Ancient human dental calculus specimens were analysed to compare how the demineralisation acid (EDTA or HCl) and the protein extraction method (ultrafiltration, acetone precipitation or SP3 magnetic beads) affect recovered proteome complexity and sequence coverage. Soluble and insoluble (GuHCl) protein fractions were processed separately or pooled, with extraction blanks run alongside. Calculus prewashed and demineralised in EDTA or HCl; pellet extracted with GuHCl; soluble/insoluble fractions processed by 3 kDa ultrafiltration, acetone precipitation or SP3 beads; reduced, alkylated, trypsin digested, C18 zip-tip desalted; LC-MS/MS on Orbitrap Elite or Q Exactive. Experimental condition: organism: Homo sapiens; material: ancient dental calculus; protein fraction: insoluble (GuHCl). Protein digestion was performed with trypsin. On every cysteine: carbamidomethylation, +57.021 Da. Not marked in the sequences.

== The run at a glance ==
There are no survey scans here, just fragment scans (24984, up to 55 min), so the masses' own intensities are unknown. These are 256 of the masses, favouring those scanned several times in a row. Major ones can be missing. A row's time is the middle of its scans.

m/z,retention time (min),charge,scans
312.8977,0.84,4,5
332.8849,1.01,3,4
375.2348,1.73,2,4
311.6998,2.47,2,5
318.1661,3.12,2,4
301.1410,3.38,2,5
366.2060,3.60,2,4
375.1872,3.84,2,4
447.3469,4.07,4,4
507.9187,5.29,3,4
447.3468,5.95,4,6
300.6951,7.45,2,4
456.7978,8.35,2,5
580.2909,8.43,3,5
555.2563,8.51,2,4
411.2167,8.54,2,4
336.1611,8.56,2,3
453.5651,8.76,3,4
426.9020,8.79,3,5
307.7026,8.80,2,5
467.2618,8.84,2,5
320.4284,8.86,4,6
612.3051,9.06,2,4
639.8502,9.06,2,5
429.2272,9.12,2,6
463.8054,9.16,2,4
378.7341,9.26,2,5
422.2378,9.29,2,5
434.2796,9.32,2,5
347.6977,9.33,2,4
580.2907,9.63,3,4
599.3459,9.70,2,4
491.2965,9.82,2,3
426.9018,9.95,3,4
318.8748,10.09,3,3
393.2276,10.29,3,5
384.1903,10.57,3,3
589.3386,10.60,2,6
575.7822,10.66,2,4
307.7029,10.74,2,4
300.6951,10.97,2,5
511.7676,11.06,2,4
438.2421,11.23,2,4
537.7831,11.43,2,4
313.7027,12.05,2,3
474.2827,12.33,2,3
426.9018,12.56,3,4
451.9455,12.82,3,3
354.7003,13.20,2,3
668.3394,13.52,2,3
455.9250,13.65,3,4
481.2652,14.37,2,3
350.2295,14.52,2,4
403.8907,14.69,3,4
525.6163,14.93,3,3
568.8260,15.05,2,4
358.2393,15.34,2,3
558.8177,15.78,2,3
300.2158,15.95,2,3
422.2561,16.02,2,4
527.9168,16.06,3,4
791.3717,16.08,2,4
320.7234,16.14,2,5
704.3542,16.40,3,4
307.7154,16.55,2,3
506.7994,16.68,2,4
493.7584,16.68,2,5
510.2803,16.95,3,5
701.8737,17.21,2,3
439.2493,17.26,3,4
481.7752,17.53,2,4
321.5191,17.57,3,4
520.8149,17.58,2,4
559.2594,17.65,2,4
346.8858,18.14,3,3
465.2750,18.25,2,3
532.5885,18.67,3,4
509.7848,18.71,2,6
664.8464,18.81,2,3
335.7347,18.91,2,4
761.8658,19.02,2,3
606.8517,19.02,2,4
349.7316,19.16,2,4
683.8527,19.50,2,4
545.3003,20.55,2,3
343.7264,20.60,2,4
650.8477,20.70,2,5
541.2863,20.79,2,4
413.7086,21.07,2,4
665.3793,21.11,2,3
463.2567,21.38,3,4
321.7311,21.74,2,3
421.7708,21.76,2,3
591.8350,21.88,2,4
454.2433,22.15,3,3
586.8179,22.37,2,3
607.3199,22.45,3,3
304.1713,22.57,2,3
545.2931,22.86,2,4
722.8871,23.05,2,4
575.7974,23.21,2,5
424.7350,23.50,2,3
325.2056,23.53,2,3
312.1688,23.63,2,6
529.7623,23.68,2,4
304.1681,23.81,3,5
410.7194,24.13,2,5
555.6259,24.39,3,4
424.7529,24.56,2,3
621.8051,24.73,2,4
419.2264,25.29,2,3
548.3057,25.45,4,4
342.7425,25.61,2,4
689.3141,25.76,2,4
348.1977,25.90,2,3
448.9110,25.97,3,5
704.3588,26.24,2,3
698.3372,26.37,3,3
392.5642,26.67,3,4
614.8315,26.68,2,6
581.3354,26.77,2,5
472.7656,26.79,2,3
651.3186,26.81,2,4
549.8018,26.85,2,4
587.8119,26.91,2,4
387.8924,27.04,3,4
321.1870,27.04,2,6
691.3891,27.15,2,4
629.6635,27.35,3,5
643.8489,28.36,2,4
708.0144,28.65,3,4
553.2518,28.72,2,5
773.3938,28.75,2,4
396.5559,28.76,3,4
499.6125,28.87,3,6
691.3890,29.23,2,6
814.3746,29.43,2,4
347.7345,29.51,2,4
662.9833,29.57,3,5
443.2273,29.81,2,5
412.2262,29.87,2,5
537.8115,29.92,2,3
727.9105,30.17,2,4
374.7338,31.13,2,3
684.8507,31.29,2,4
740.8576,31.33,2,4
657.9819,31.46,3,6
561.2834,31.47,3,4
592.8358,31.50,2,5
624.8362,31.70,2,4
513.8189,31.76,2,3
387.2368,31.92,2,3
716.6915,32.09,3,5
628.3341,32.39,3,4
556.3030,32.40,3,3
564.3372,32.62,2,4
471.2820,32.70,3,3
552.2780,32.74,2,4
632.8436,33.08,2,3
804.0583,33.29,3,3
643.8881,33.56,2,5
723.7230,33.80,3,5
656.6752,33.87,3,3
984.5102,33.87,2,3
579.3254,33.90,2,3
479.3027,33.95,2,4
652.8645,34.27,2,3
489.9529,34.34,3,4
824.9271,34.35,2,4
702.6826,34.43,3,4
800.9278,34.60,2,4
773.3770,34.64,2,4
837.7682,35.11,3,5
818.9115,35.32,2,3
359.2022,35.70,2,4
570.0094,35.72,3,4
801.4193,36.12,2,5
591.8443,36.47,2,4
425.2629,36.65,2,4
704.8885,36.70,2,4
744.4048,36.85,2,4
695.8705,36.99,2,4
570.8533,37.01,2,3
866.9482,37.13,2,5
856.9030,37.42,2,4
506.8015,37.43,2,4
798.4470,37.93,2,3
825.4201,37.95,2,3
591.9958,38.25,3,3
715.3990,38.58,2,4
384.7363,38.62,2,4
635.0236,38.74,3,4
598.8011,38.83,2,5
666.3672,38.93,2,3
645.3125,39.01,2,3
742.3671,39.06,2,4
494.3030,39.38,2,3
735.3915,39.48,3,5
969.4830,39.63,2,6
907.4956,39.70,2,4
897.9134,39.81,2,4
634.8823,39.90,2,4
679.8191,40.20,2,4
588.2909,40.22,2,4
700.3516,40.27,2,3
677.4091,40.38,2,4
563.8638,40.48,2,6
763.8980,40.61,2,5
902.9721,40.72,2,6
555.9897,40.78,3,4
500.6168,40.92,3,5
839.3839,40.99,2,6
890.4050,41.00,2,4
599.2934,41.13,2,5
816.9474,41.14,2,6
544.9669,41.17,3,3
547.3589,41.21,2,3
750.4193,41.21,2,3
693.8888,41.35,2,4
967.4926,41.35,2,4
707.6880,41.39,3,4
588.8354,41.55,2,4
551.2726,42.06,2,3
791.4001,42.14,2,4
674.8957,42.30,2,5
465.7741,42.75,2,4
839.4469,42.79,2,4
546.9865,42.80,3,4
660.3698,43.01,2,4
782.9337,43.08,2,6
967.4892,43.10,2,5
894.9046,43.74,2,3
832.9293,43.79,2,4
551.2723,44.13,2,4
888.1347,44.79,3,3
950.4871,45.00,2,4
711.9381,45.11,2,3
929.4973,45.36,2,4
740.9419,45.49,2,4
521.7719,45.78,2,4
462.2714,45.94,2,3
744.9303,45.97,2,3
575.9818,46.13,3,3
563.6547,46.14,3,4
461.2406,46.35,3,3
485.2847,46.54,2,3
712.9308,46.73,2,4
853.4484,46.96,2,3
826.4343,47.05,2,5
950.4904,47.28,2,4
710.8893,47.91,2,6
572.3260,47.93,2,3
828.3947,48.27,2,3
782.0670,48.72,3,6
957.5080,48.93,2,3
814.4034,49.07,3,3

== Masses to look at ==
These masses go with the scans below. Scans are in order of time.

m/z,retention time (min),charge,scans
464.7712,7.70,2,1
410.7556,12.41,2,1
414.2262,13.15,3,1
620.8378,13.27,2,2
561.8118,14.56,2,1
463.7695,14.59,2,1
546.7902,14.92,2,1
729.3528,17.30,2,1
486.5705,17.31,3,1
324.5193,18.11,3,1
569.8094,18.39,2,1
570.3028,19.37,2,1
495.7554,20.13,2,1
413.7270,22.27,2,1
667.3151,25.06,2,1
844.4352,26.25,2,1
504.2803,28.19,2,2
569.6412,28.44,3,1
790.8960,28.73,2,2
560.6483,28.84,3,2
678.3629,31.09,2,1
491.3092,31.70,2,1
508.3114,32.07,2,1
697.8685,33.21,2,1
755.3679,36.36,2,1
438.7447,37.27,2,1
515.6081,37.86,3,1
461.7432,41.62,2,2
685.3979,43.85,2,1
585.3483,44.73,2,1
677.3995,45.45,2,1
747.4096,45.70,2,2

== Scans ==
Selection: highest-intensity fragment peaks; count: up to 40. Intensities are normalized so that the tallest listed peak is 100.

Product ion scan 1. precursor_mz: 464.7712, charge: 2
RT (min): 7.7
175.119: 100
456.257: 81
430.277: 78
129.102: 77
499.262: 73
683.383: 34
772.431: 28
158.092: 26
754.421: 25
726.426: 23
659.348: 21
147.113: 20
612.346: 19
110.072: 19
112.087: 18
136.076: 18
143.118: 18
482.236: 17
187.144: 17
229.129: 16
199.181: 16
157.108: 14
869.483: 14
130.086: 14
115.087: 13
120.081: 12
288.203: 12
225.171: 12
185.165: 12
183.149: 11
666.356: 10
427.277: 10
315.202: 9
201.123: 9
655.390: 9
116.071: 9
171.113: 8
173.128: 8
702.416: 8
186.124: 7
ID: RINDLAAR, probability 99%
Annotated peaks:
112.087	immonium R-17
157.108	y1-18
158.092	y1-17
175.119	y1
229.129	y2-17
430.277	y4
456.257	precursor-17^2
482.236	b4-17
499.262	b4
612.346	b5
655.390	a6
659.348	y6
666.356	b6-17
683.383	b6
726.426	a7
754.421	b7
772.431	y7

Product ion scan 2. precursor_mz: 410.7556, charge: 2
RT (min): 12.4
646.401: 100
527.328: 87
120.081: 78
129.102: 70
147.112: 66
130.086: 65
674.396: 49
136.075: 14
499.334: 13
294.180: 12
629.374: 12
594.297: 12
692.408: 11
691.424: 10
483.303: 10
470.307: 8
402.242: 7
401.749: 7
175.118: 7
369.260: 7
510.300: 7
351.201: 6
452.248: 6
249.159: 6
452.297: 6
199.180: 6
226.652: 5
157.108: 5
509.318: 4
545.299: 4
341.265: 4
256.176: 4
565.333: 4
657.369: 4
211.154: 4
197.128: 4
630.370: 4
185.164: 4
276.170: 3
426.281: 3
ID: RVLTGFK, probability 98%
Annotated peaks:
120.081	immonium F
129.102	y1-18
130.086	y1-17
147.112	y1
226.652	b4-18^2
256.176	b2
276.170	y2-18
294.180	y2
341.265	a3
351.201	y3
369.260	b3
401.749	precursor-18^2
402.242	precursor-17^2
452.248	y4
452.297	b4-18
470.307	b4
499.334	a5
509.318	b5-18
510.300	b5-17
527.328	b5
565.333	y5
646.401	a6
657.369	b6-17
674.396	b6

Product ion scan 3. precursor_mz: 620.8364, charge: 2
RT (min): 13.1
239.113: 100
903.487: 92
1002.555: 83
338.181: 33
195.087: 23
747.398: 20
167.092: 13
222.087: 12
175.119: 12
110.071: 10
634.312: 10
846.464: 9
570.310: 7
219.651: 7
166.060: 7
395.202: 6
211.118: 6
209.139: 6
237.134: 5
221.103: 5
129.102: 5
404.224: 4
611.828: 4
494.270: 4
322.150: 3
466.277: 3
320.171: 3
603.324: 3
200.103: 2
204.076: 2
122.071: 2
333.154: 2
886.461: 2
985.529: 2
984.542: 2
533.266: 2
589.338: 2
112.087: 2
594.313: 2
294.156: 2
ID: THVGVLTEQTR, probability 99%
Annotated peaks:
110.071	immonium H
112.087	immonium R-17
175.119	y1
209.139	int(HV-28)
211.118	a2
221.103	b2-18
237.134	int(HV)
239.113	b2
294.156	int(HVG)
320.171	b3-18
338.181	b3
395.202	b4
404.224	y3
466.277	a5
494.270	b5
533.266	y4
570.310	y10^2
589.338	b6-18
611.828	precursor-18^2
634.312	y5
747.398	y6
846.464	y7
886.461	y8-17
903.487	y8
984.542	y9-18
985.529	y9-17
1002.555	y9

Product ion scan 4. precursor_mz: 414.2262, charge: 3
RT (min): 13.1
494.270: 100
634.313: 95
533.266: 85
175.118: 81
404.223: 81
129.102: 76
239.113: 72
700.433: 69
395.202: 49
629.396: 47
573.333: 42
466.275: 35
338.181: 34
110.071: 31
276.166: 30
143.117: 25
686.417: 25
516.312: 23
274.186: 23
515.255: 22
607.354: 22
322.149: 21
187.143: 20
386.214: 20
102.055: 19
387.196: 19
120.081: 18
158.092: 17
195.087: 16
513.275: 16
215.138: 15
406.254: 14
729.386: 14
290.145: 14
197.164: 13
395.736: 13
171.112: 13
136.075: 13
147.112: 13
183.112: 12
Same neutral mass as scan 3, in a different charge state and at about the same time. The peaks in common include that scan's b2, b3, b4, b5, y1, y3, y4 and y5.
ID: THVGVLTEQTR, probability 99%
Annotated peaks:
102.055	immonium E
110.071	immonium H
158.092	y1-17
175.118	y1
187.143	int(LT-28)
215.138	int(LT)
239.113	b2
276.166	y2
338.181	b3
386.214	y3-18
387.196	y3-17
395.202	b4
404.223	y3
466.275	a5
494.270	b5
515.255	y4-18
533.266	y4
607.354	b6
634.313	y5
729.386	y6-18

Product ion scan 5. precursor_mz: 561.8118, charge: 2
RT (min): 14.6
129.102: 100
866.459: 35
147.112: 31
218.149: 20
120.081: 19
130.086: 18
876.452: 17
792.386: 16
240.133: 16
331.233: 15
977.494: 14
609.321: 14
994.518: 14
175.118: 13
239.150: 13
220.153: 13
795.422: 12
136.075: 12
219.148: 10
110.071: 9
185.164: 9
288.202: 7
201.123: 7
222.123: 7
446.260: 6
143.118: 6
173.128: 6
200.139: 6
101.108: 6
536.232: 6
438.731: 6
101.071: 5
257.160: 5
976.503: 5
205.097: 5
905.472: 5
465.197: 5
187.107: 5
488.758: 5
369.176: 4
ID: KQASVYDIAK, probability 99%
Annotated peaks:
101.071	immonium Q
101.108	a1
129.102	y1-18
130.086	y1-17
136.075	immonium Y
147.112	y1
187.107	int(SV)
200.139	y2-18
201.123	y2-17
218.149	y2
239.150	b2-18
240.133	b2-17
257.160	b2
331.233	y3
446.260	y4
465.197	int(SVYD)
488.758	b9^2
609.321	y5
792.386	b7
795.422	y7
866.459	y8
905.472	b8
976.503	b9
977.494	y9-17
994.518	y9

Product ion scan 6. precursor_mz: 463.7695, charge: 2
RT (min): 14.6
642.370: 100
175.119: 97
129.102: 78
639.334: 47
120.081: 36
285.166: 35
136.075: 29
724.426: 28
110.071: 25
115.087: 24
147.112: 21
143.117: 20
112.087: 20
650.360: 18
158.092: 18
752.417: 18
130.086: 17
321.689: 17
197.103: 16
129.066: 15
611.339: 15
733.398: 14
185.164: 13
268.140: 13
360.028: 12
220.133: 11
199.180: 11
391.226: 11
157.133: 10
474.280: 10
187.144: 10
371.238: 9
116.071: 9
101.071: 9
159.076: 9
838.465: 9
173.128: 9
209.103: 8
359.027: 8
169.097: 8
ID: AGRPAWIR, probability 95%
Annotated peaks:
101.071	a2
112.087	immonium R-17
129.066	b2
158.092	y1-17
169.097	int(PA)
175.119	y1
268.140	b3-17
285.166	b3
321.689	y5^2
391.226	y6-17^2
474.280	y3
611.339	a6
639.334	b6
642.370	y5
724.426	a7
752.417	b7
838.465	y7-17

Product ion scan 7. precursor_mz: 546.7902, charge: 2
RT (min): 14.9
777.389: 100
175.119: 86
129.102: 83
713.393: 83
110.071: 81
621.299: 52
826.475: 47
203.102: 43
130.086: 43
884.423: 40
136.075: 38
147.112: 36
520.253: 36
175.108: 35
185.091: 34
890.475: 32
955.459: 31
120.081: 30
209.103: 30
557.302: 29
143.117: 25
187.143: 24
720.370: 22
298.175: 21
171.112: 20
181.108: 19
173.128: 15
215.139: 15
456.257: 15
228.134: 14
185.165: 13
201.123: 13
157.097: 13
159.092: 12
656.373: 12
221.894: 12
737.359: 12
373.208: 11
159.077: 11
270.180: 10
ID: TTIGVTPM(ox)TR, probability 99%
Annotated peaks:
175.108	a2
175.119	y1
185.091	b2-18
203.102	b2
270.180	int(IGV)
298.175	b3-18
373.208	b4
456.257	y4-64
520.253	y4
557.302	y5-64
621.299	y5
656.373	y6-64
713.393	y7-64
720.370	y6
777.389	y7
826.475	y8-64
890.475	y8

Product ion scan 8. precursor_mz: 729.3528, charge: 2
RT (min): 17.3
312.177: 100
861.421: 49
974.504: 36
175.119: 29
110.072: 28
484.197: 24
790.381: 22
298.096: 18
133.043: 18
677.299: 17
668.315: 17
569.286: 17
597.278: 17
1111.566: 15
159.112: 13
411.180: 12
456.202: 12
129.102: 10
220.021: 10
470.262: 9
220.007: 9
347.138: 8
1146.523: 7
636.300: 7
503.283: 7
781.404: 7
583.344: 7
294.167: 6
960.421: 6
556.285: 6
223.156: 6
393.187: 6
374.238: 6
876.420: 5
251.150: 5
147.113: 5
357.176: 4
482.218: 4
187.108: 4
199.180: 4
ID: SVCHLALSYDHR, probability 99%
Annotated peaks:
110.072	immonium H
133.043	immonium C(cam)
159.112	a2
175.119	y1
187.108	b2
223.156	int(HL-28)
251.150	int(HL)
294.167	y2-18
298.096	int(CH)
312.177	y2
347.138	b3
411.180	int(CHL)
456.202	a4
482.218	int(CHLA)
484.197	b4
556.285	y9^2
569.286	a5
597.278	b5
636.300	y10^2
668.315	b6
677.299	y5
781.404	b7
790.381	y6
861.421	y7
974.504	y8
1111.566	y9
1146.523	b10

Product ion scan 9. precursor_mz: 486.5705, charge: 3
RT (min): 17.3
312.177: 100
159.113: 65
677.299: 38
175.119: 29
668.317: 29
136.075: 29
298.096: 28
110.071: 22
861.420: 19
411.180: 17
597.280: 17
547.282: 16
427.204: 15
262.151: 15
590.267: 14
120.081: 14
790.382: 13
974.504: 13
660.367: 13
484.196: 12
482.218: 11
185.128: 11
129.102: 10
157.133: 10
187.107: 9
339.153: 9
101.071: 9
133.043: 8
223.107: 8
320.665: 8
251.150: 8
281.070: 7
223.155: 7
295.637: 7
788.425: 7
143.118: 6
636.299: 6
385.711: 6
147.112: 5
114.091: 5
Same neutral mass as scan 8, in a different charge state and at about the same time. Shared peaks include that scan's b6, y1, y2, y5, y6, y7, y8 and y10^2.
ID: SVCHLALSYDHR, probability 99%
Annotated peaks:
110.071	immonium H
133.043	immonium C(cam)
136.075	immonium Y
157.133	int(LA-28)
159.113	a2
175.119	y1
185.128	int(LA)
187.107	b2
223.155	int(HL-28)
251.150	int(HL)
295.637	y4^2
298.096	int(CH)
312.177	y2
339.153	y5^2
411.180	int(CHL)
427.204	y3
482.218	int(CHLA)
484.196	b4
547.282	y9-18^2
590.267	y4
597.280	b5
636.299	y10^2
668.317	b6
677.299	y5
790.382	y6
861.420	y7
974.504	y8

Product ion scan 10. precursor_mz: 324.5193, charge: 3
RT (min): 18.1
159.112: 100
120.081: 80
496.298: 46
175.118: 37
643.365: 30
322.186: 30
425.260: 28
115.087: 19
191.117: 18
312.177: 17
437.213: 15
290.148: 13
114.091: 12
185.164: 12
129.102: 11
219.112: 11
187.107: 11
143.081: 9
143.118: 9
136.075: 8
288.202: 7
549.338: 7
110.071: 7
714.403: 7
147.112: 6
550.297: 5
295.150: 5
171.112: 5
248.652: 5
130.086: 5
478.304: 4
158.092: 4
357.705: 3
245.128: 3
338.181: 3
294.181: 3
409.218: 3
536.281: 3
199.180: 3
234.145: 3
ID: SVAAFAIHR, probability 99%
Annotated peaks:
110.071	immonium H
115.087	int(AA-28)
120.081	immonium F
143.081	int(AA)
143.118	int(VA-28)
158.092	y1-17
159.112	a2
171.112	int(VA)
175.118	y1
187.107	b2
191.117	int(AF-28)
219.112	int(AF)
248.652	y4^2
290.148	int(AAF)
295.150	y2-17
312.177	y2
322.186	y5^2
357.705	y6^2
425.260	y3
496.298	y4
643.365	y5
714.403	y6

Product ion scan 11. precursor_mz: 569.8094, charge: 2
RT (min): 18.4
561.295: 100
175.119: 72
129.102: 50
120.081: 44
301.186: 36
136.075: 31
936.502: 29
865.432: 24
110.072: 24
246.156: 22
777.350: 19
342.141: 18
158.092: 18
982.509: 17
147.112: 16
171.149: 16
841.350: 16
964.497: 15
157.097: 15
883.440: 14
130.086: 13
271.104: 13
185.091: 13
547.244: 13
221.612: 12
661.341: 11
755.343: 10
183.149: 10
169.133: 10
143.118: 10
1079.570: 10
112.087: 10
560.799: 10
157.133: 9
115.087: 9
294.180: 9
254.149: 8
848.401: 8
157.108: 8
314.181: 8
ID: RVQNYFGVR, probability 99%
Annotated peaks:
112.087	immonium R-17
120.081	immonium F
129.102	int(GV-28)
136.075	immonium Y
157.097	int(GV)
157.108	y1-18
158.092	y1-17
175.119	y1
314.181	y3-17
560.799	precursor-18^2
561.295	precursor-17^2
661.341	b5
848.401	b7-17
865.432	b7
883.440	y7
936.502	a8
964.497	b8
982.509	y8

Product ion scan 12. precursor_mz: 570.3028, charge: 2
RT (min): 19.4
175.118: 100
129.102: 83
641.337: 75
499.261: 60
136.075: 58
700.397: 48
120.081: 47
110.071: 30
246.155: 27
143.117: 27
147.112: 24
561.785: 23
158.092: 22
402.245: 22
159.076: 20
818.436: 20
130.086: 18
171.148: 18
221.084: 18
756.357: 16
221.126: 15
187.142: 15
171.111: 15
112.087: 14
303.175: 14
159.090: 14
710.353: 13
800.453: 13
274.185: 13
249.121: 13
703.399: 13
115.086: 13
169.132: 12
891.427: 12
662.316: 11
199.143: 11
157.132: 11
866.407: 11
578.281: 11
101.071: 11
Compared with scan 11, this peptide measures about 0.99 Da heavier. Shared peaks include that scan's y1. Shifted by that mass: scan 11's b5 to 662.316, b7 to 866.407.
ID: RVQN(deam)YFGVR, probability 99%
Annotated peaks:
101.071	immonium Q
112.087	immonium R-17
120.081	immonium F
136.075	immonium Y
158.092	y1-17
175.118	y1
274.185	y2
499.261	b4
561.785	precursor-17^2
641.337	y5
662.316	b5
756.357	y6
866.407	b7

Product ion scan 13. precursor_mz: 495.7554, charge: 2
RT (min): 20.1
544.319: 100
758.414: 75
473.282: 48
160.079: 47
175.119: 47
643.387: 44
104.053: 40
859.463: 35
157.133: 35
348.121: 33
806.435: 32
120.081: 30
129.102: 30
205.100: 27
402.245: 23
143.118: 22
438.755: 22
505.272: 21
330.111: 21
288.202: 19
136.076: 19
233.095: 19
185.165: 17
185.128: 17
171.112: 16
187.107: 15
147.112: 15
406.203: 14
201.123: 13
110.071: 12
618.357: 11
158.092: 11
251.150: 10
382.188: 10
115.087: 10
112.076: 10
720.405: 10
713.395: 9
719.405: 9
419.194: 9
ID: MTDVAAAVGR, probability 99%
Annotated peaks:
104.053	immonium M
143.118	int(VA-28)
158.092	y1-17
171.112	int(VA)
175.119	y1
205.100	a2
233.095	b2
330.111	b3-18
348.121	b3
402.245	y4
473.282	y5
544.319	y6
643.387	y7
758.414	y8
859.463	y9

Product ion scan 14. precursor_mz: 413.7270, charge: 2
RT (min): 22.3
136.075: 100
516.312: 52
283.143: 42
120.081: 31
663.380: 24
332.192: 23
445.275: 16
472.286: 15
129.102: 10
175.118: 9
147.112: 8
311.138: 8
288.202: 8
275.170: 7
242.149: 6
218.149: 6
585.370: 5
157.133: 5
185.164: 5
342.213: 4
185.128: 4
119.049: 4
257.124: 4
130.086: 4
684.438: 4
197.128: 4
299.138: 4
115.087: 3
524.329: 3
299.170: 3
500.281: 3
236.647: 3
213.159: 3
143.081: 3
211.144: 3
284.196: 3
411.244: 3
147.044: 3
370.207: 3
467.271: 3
ID: YFALGGAK, probability 99%
Annotated peaks:
120.081	immonium F
129.102	y1-18
130.086	y1-17
136.075	immonium Y
147.112	y1
157.133	int(AL-28)
185.128	int(AL)
218.149	y2
242.149	int(ALG)
275.170	y3
283.143	a2
299.170	int(ALGG)
311.138	b2
332.192	y4
445.275	y5
516.312	y6
663.380	y7

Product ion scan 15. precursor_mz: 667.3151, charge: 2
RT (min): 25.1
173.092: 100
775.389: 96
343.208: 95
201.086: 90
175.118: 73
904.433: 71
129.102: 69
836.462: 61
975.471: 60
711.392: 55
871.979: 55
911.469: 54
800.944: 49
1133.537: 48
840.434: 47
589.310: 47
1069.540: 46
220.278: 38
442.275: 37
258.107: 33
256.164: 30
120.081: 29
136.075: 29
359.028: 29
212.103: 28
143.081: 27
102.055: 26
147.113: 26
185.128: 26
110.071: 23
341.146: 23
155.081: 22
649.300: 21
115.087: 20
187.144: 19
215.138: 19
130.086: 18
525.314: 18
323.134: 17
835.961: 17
ID: AEGTAEWM(ox)VPAR, probability 99%
Annotated peaks:
102.055	immonium E
173.092	a2
175.118	y1
201.086	b2
258.107	b3
341.146	b4-18
343.208	y3
442.275	y4
525.314	y5-64
589.310	y5
711.392	y6-64
775.389	y6
840.434	y7-64
904.433	y7
911.469	y8-64
975.471	y8
1069.540	y10-64
1133.537	y10

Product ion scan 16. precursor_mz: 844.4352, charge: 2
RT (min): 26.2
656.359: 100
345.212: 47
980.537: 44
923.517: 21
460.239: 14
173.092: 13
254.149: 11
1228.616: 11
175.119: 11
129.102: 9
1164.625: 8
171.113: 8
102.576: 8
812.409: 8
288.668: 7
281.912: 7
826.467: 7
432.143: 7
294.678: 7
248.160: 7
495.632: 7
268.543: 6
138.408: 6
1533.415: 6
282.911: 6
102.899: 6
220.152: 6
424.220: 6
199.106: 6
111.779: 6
ID: ATVSTTM(ox)GPGIPVDPTK, probability 99%
Annotated peaks:
129.102	y1-18
171.113	int(GI)
173.092	b2
199.106	int(PT)
248.160	y2
254.149	b3-18
345.212	y3
460.239	b5
656.359	y6
826.467	y8
923.517	y9
980.537	y10
1164.625	y12-64
1228.616	b13

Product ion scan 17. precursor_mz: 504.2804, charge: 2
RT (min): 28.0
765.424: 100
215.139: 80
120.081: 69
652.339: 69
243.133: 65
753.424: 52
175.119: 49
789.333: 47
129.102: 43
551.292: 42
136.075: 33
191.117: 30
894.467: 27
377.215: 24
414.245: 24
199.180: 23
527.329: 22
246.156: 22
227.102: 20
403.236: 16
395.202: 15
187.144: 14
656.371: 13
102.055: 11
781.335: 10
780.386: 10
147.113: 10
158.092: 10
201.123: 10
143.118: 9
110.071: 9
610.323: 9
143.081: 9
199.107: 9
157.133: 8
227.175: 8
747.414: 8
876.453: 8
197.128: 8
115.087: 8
ID: LELTGVGYR, probability 99%
Annotated peaks:
102.055	immonium E
136.075	immonium Y
158.092	y1-17
175.119	y1
215.139	a2
243.133	b2
395.202	y3
551.292	y5
652.339	y6
747.414	y7-18
765.424	y7
876.453	y8-18
894.467	y8

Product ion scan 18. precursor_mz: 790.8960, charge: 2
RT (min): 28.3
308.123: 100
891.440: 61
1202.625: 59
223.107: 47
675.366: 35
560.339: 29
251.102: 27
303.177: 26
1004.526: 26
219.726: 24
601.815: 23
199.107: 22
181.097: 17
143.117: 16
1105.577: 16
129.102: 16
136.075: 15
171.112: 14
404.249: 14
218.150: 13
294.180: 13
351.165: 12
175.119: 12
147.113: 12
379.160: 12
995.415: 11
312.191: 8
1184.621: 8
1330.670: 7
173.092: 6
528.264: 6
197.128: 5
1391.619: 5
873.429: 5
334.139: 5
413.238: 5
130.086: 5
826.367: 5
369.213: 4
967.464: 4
ID: SYGAPTITN(deam)DGVSVAK, probability 98%
Annotated peaks:
129.102	y1-18
130.086	y1-17
136.075	immonium Y
143.117	int(VA-28)
147.113	y1
171.112	int(VA)
181.097	int(PT-18)
199.107	int(PT)
218.150	y2
223.107	a2
251.102	b2
294.180	int(PTI-18)
308.123	b3
312.191	int(PTI)
351.165	a4
379.160	b4
404.249	y4
413.238	int(PTIT)
528.264	int(PTITN(deam))
560.339	y6
601.815	y12^2
675.366	y7
873.429	y9-18
891.440	y9
1004.526	y10
1105.577	y11
1184.621	y12-18
1202.625	y12

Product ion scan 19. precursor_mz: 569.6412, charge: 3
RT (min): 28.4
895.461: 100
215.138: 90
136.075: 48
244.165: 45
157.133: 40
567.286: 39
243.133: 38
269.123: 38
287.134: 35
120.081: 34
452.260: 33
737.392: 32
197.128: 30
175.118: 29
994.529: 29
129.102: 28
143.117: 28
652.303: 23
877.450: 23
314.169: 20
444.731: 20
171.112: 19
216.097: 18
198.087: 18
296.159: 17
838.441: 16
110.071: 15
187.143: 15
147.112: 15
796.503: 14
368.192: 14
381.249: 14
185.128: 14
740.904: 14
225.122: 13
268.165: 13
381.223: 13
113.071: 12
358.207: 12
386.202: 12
ID: ELAIGGTAVGTGLN(deam)AHPK, probability 99%
Annotated peaks:
110.071	immonium H
129.102	y1-18
143.117	int(IG-28)
147.112	y1
157.133	int(LA-28)
171.112	int(IG)
185.128	int(LA)
198.087	int(GGT-18)
215.138	a2
216.097	int(GGT)
225.122	b2-18
243.133	b2
244.165	y2
287.134	int(GGTA)
296.159	b3-18
314.169	b3
381.223	y3
452.260	y4
567.286	y5
737.392	y7
838.441	y8
877.450	y9-18
895.461	y9
994.529	y10

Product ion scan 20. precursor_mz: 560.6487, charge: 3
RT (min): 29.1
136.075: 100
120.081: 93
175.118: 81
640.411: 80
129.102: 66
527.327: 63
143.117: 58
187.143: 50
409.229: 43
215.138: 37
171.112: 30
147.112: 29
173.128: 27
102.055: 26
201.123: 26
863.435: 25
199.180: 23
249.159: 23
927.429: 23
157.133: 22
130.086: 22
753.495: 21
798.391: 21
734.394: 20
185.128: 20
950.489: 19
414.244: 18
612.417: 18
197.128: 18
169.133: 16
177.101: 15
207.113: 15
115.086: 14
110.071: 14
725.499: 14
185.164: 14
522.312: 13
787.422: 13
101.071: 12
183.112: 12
ID: RTGVILIEEM(ox)LPHR, probability 99%
Annotated peaks:
102.055	immonium E
110.071	immonium H
175.118	y1
409.229	y3
414.244	b4
522.312	y4
527.327	b5
612.417	a6
640.411	b6
725.499	a7
734.394	y6-64
753.495	b7
798.391	y6
863.435	y7-64
927.429	y7

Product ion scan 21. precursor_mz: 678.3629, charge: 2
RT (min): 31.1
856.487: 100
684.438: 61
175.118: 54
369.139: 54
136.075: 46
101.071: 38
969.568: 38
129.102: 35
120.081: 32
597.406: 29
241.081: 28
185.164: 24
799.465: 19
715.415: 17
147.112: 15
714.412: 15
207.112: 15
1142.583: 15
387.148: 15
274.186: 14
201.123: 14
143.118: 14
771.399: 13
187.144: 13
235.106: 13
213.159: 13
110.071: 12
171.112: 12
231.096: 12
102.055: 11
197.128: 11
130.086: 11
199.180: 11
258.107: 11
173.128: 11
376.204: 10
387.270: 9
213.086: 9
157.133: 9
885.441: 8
ID: EEQLGDSPIIVR, probability 99%
Annotated peaks:
101.071	immonium Q
102.055	a1
143.118	int(LG-28)
171.112	int(LG)
175.118	y1
185.164	int(IV-28)
213.159	int(IV)
231.096	a2
241.081	b2-18
258.107	int(EQ)
274.186	y2
369.139	b3-18
387.148	b3
387.270	y3
597.406	y5
684.438	y6
799.465	y7
856.487	y8
969.568	y9

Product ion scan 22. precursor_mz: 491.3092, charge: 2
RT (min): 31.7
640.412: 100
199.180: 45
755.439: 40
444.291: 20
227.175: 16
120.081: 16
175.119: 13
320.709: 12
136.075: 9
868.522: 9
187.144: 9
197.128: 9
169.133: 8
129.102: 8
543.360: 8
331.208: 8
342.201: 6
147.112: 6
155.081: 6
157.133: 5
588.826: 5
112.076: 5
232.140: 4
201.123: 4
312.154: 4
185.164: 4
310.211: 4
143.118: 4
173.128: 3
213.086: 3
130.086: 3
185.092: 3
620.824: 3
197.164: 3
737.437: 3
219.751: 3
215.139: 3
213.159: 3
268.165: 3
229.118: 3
ID: ILDPVIVGR, probability 99%
Annotated peaks:
169.133	int(PV-28)
175.119	y1
185.092	int(DP-28)
185.164	int(VI-28)
197.128	int(PV)
199.180	a2
201.123	int(LD-28)
213.086	int(DP)
213.159	int(VI)
227.175	b2
229.118	int(LD)
232.140	y2
310.211	int(PVI)
312.154	int(DPV)
320.709	y6^2
331.208	y3
342.201	b3
444.291	y4
543.360	y5
640.412	y6
755.439	y7
868.522	y8

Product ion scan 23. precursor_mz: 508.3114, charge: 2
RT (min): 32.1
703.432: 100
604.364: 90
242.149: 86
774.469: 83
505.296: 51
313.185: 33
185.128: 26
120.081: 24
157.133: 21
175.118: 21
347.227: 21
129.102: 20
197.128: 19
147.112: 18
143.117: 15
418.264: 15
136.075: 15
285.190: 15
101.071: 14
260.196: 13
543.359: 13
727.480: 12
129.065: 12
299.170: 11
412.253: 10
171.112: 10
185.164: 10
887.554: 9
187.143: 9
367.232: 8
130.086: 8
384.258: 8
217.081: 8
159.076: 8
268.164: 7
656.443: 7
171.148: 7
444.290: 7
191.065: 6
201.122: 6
ID: GALAVVSASLK, probability 99%
Annotated peaks:
101.071	a2
129.065	b2
129.102	y1-18
130.086	y1-17
143.117	int(AV-28)
147.112	y1
157.133	int(AL-28)
159.076	int(SA)
171.112	int(AV)
185.128	int(AL)
201.122	int(SL)
242.149	b3
260.196	y2
285.190	a4
313.185	b4
347.227	y3
384.258	a5
412.253	b5
418.264	y4
505.296	y5
604.364	y6
703.432	y7
774.469	y8
887.554	y9

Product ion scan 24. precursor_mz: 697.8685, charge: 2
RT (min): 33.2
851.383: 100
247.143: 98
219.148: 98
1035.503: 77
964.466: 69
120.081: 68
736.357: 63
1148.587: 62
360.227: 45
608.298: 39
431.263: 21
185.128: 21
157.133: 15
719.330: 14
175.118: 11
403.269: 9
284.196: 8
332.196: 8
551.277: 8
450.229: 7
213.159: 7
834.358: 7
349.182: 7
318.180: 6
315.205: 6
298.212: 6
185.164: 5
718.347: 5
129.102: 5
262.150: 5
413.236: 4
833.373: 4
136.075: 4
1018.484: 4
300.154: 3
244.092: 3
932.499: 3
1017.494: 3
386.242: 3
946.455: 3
ID: FVLAIDQGTTSSR, probability 99%
Annotated peaks:
120.081	immonium F
157.133	int(LA-28)
175.118	y1
185.128	int(LA)
185.164	int(VL-28)
213.159	int(VL)
219.148	a2
244.092	int(DQ)
247.143	b2
262.150	y2
284.196	int(VLA)
298.212	int(LAI)
300.154	int(AID)
349.182	y3
360.227	b3
403.269	a4
413.236	int(LAID)
431.263	b4
450.229	y4
551.277	y5
608.298	y6
718.347	y7-18
719.330	y7-17
736.357	y7
833.373	y8-18
834.358	y8-17
851.383	y8
946.455	y9-18
964.466	y9
1017.494	y10-18
1018.484	y10-17
1035.503	y10
1148.587	y11

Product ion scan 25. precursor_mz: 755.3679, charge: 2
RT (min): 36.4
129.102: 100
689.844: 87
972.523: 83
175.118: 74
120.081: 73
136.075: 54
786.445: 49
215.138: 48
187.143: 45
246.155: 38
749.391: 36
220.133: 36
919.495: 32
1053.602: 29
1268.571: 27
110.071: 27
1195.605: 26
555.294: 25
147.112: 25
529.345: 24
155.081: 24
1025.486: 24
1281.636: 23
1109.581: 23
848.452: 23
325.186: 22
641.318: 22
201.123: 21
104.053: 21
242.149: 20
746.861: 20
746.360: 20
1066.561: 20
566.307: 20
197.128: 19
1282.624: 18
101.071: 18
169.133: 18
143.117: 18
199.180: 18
ID: MPGDHWQELAGLR, probability 99%
Annotated peaks:
101.071	immonium Q
104.053	immonium M
110.071	immonium H
175.118	y1
242.149	int(LAG)
529.345	y5
555.294	y9^2
641.318	y11^2
689.844	y12^2
746.360	precursor-18^2
746.861	precursor-18^2+i
786.445	y7
972.523	y8
1109.581	y9
1281.636	y11

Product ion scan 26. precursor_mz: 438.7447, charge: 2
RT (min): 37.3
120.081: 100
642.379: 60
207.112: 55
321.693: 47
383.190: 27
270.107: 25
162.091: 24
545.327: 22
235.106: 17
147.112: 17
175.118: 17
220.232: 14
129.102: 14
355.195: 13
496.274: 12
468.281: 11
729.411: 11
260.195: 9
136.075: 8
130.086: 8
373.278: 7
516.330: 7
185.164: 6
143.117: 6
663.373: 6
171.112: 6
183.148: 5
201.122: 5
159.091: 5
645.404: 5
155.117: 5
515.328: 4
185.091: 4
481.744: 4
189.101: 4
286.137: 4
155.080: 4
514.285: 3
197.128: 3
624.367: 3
ID: FSPGDLLK, probability 95%
Annotated peaks:
120.081	immonium F
129.102	y1-18
130.086	y1-17
147.112	y1
155.080	int(PG)
185.091	int(SP)
207.112	a2
235.106	b2
260.195	y2
270.107	int(PGD)
286.137	int(GDL)
321.693	y6^2
373.278	y3
383.190	int(PGDL)
496.274	int(PGDLL)
545.327	y5
624.367	y6-18
642.379	y6
729.411	y7

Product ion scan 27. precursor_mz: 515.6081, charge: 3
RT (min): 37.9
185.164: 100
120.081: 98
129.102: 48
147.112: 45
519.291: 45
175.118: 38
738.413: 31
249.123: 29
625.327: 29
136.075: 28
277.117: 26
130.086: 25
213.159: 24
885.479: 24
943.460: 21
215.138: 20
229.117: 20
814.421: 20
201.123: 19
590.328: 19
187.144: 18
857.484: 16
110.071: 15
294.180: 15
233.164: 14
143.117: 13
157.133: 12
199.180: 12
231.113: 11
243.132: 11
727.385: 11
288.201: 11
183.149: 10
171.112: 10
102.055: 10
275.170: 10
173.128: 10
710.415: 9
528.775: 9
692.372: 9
ID: LVEFLESHAPFGAK, probability 99%
Annotated peaks:
102.055	immonium E
110.071	immonium H
120.081	immonium F
129.102	y1-18
130.086	y1-17
147.112	y1
185.164	a2
201.123	y2-17
213.159	b2
215.138	int(LE-28)
229.117	int(VE)
243.132	int(LE)
249.123	int(EF-28)
275.170	y3
277.117	int(EF)
519.291	y5
528.775	y10^2
590.328	y6
727.385	y7
814.421	y8
943.460	y9

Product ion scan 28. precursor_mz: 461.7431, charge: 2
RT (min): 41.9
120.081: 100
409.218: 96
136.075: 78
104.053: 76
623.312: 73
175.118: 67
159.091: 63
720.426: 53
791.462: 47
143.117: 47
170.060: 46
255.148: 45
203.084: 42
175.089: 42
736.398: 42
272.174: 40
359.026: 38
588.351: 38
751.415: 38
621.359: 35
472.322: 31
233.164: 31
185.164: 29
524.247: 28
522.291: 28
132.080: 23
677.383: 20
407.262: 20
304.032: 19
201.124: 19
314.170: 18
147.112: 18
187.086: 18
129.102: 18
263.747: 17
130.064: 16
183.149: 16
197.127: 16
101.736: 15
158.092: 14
ID: WLVDFSR, probability 90%
Annotated peaks:
120.081	immonium F
158.092	y1-17
159.091	immonium W
175.118	y1
272.174	a2
409.218	y3
524.247	y4
623.312	y5
736.398	y6

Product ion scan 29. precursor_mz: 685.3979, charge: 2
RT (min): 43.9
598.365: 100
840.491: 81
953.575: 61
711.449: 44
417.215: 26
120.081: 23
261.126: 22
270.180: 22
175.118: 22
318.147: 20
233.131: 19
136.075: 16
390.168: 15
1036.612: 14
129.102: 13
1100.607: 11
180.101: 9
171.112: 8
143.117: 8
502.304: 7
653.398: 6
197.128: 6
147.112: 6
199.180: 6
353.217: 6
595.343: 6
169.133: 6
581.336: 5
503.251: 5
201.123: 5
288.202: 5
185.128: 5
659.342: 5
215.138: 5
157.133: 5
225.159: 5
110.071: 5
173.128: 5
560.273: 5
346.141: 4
ID: VGIM(ox)IEIPAAAIR, probability 99%
Annotated peaks:
129.102	a2
143.117	int(GI-28)
157.133	int(AI-28)
171.112	int(GI)
175.118	y1
185.128	int(AI)
233.131	int(IM(ox)-28)
261.126	int(IM(ox))
270.180	b3
288.202	y2
318.147	int(GIM(ox))
353.217	b4-64
390.168	int(M(ox)IE)
417.215	b4
503.251	int(IM(ox)IE)
581.336	y6-17
595.343	b6-64
598.365	y6
653.398	precursor-64^2
659.342	b6
711.449	y7
840.491	y8
953.575	y9
1036.612	y10-64
1100.607	y10

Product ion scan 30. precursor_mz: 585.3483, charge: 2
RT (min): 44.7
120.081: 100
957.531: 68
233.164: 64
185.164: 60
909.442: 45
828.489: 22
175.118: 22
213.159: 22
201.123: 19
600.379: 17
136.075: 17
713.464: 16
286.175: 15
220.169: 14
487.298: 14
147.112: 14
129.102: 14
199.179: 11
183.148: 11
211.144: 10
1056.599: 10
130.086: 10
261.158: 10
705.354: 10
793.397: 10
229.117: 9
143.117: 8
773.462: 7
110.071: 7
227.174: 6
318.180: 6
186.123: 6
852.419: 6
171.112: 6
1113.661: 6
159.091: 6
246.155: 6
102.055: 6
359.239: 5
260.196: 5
ID: LVEDLLQLAR, probability 99%
Annotated peaks:
102.055	immonium E
175.118	y1
185.164	a2
213.159	b2
246.155	y2
359.239	y3
487.298	y4
600.379	y5
713.464	y6
828.489	y7
957.531	y8
1056.599	y9

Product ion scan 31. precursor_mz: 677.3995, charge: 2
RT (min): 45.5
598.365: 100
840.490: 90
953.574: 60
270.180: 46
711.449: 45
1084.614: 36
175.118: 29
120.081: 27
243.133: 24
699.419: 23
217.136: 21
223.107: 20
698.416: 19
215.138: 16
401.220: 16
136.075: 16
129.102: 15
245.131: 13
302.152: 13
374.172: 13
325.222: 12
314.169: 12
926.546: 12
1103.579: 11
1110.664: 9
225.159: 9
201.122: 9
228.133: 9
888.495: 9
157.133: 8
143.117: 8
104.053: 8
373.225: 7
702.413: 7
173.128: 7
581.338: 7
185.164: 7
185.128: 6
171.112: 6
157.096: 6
Compared with scan 29, this peptide measures about 16.00 Da lighter. Recurring here: that scan's b3, y1, y6, y7, y8 and y9. Moved by the same mass: scan 29's b4 to 401.220, y10 to 1084.614.
ID: VGIMIEIPAAAIR, probability 99%
Annotated peaks:
104.053	immonium M
129.102	a2
143.117	int(GI-28)
157.096	b2
157.133	int(AI-28)
171.112	int(GI)
175.118	y1
185.128	int(AI)
215.138	int(IE-28)
217.136	int(IM-28)
243.133	int(IE)
245.131	int(IM)
270.180	b3
302.152	int(GIM)
373.225	a4
374.172	int(MIE)
401.220	b4
581.338	y6-17
598.365	y6
711.449	y7
840.490	y8
953.574	y9
1084.614	y10

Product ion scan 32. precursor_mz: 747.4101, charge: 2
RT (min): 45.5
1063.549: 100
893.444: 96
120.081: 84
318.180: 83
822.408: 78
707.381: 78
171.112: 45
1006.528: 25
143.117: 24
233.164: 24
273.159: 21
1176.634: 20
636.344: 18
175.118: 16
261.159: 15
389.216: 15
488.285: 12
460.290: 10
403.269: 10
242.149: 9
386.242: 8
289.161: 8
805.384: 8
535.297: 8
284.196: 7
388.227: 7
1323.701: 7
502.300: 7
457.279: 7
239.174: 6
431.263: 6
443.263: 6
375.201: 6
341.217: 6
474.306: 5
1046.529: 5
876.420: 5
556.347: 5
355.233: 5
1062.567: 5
ID: VAFIGAIAEDVPYK selected as M+1, probability 20%; alternatively GLKSICIYGGRNR, probability 15%
The evidence is split between these peptides.
Annotated peaks (first sequence):
120.081	immonium F
143.117	a2
171.112	b2
242.149	int(IGA)
318.180	b3
355.233	int(IGAI)
389.216	y3-18
403.269	a4
431.263	b4
460.290	a5
488.285	b5

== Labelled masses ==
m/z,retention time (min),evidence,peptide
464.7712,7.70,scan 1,RINDLAAR
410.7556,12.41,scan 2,RVLTGFK
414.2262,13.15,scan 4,THVGVLTEQTR
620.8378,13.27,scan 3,THVGVLTEQTR
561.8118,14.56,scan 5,KQASVYDIAK
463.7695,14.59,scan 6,AGRPAWIR
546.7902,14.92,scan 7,TTIGVTPM(ox)TR
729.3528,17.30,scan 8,SVCHLALSYDHR
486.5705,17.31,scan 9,SVCHLALSYDHR
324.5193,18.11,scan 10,SVAAFAIHR
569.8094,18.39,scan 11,RVQNYFGVR
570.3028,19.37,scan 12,RVQN(deam)YFGVR
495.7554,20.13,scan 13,MTDVAAAVGR
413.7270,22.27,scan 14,YFALGGAK
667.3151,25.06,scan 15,AEGTAEWM(ox)VPAR
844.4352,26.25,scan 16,ATVSTTM(ox)GPGIPVDPTK
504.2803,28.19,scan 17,LELTGVGYR
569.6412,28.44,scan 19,ELAIGGTAVGTGLN(deam)AHPK
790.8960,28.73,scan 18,SYGAPTITN(deam)DGVSVAK
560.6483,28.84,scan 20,RTGVILIEEM(ox)LPHR
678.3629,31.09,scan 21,EEQLGDSPIIVR
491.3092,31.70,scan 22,ILDPVIVGR
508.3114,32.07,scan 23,GALAVVSASLK
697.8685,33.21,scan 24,FVLAIDQGTTSSR
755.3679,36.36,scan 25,MPGDHWQELAGLR
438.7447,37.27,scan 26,FSPGDLLK
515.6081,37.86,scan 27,LVEFLESHAPFGAK
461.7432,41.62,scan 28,WLVDFSR
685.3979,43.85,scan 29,VGIM(ox)IEIPAAAIR
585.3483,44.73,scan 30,LVEDLLQLAR
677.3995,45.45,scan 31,VGIMIEIPAAAIR
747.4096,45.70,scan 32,VAFIGAIAEDVPYK selected as M+1 (only a guess)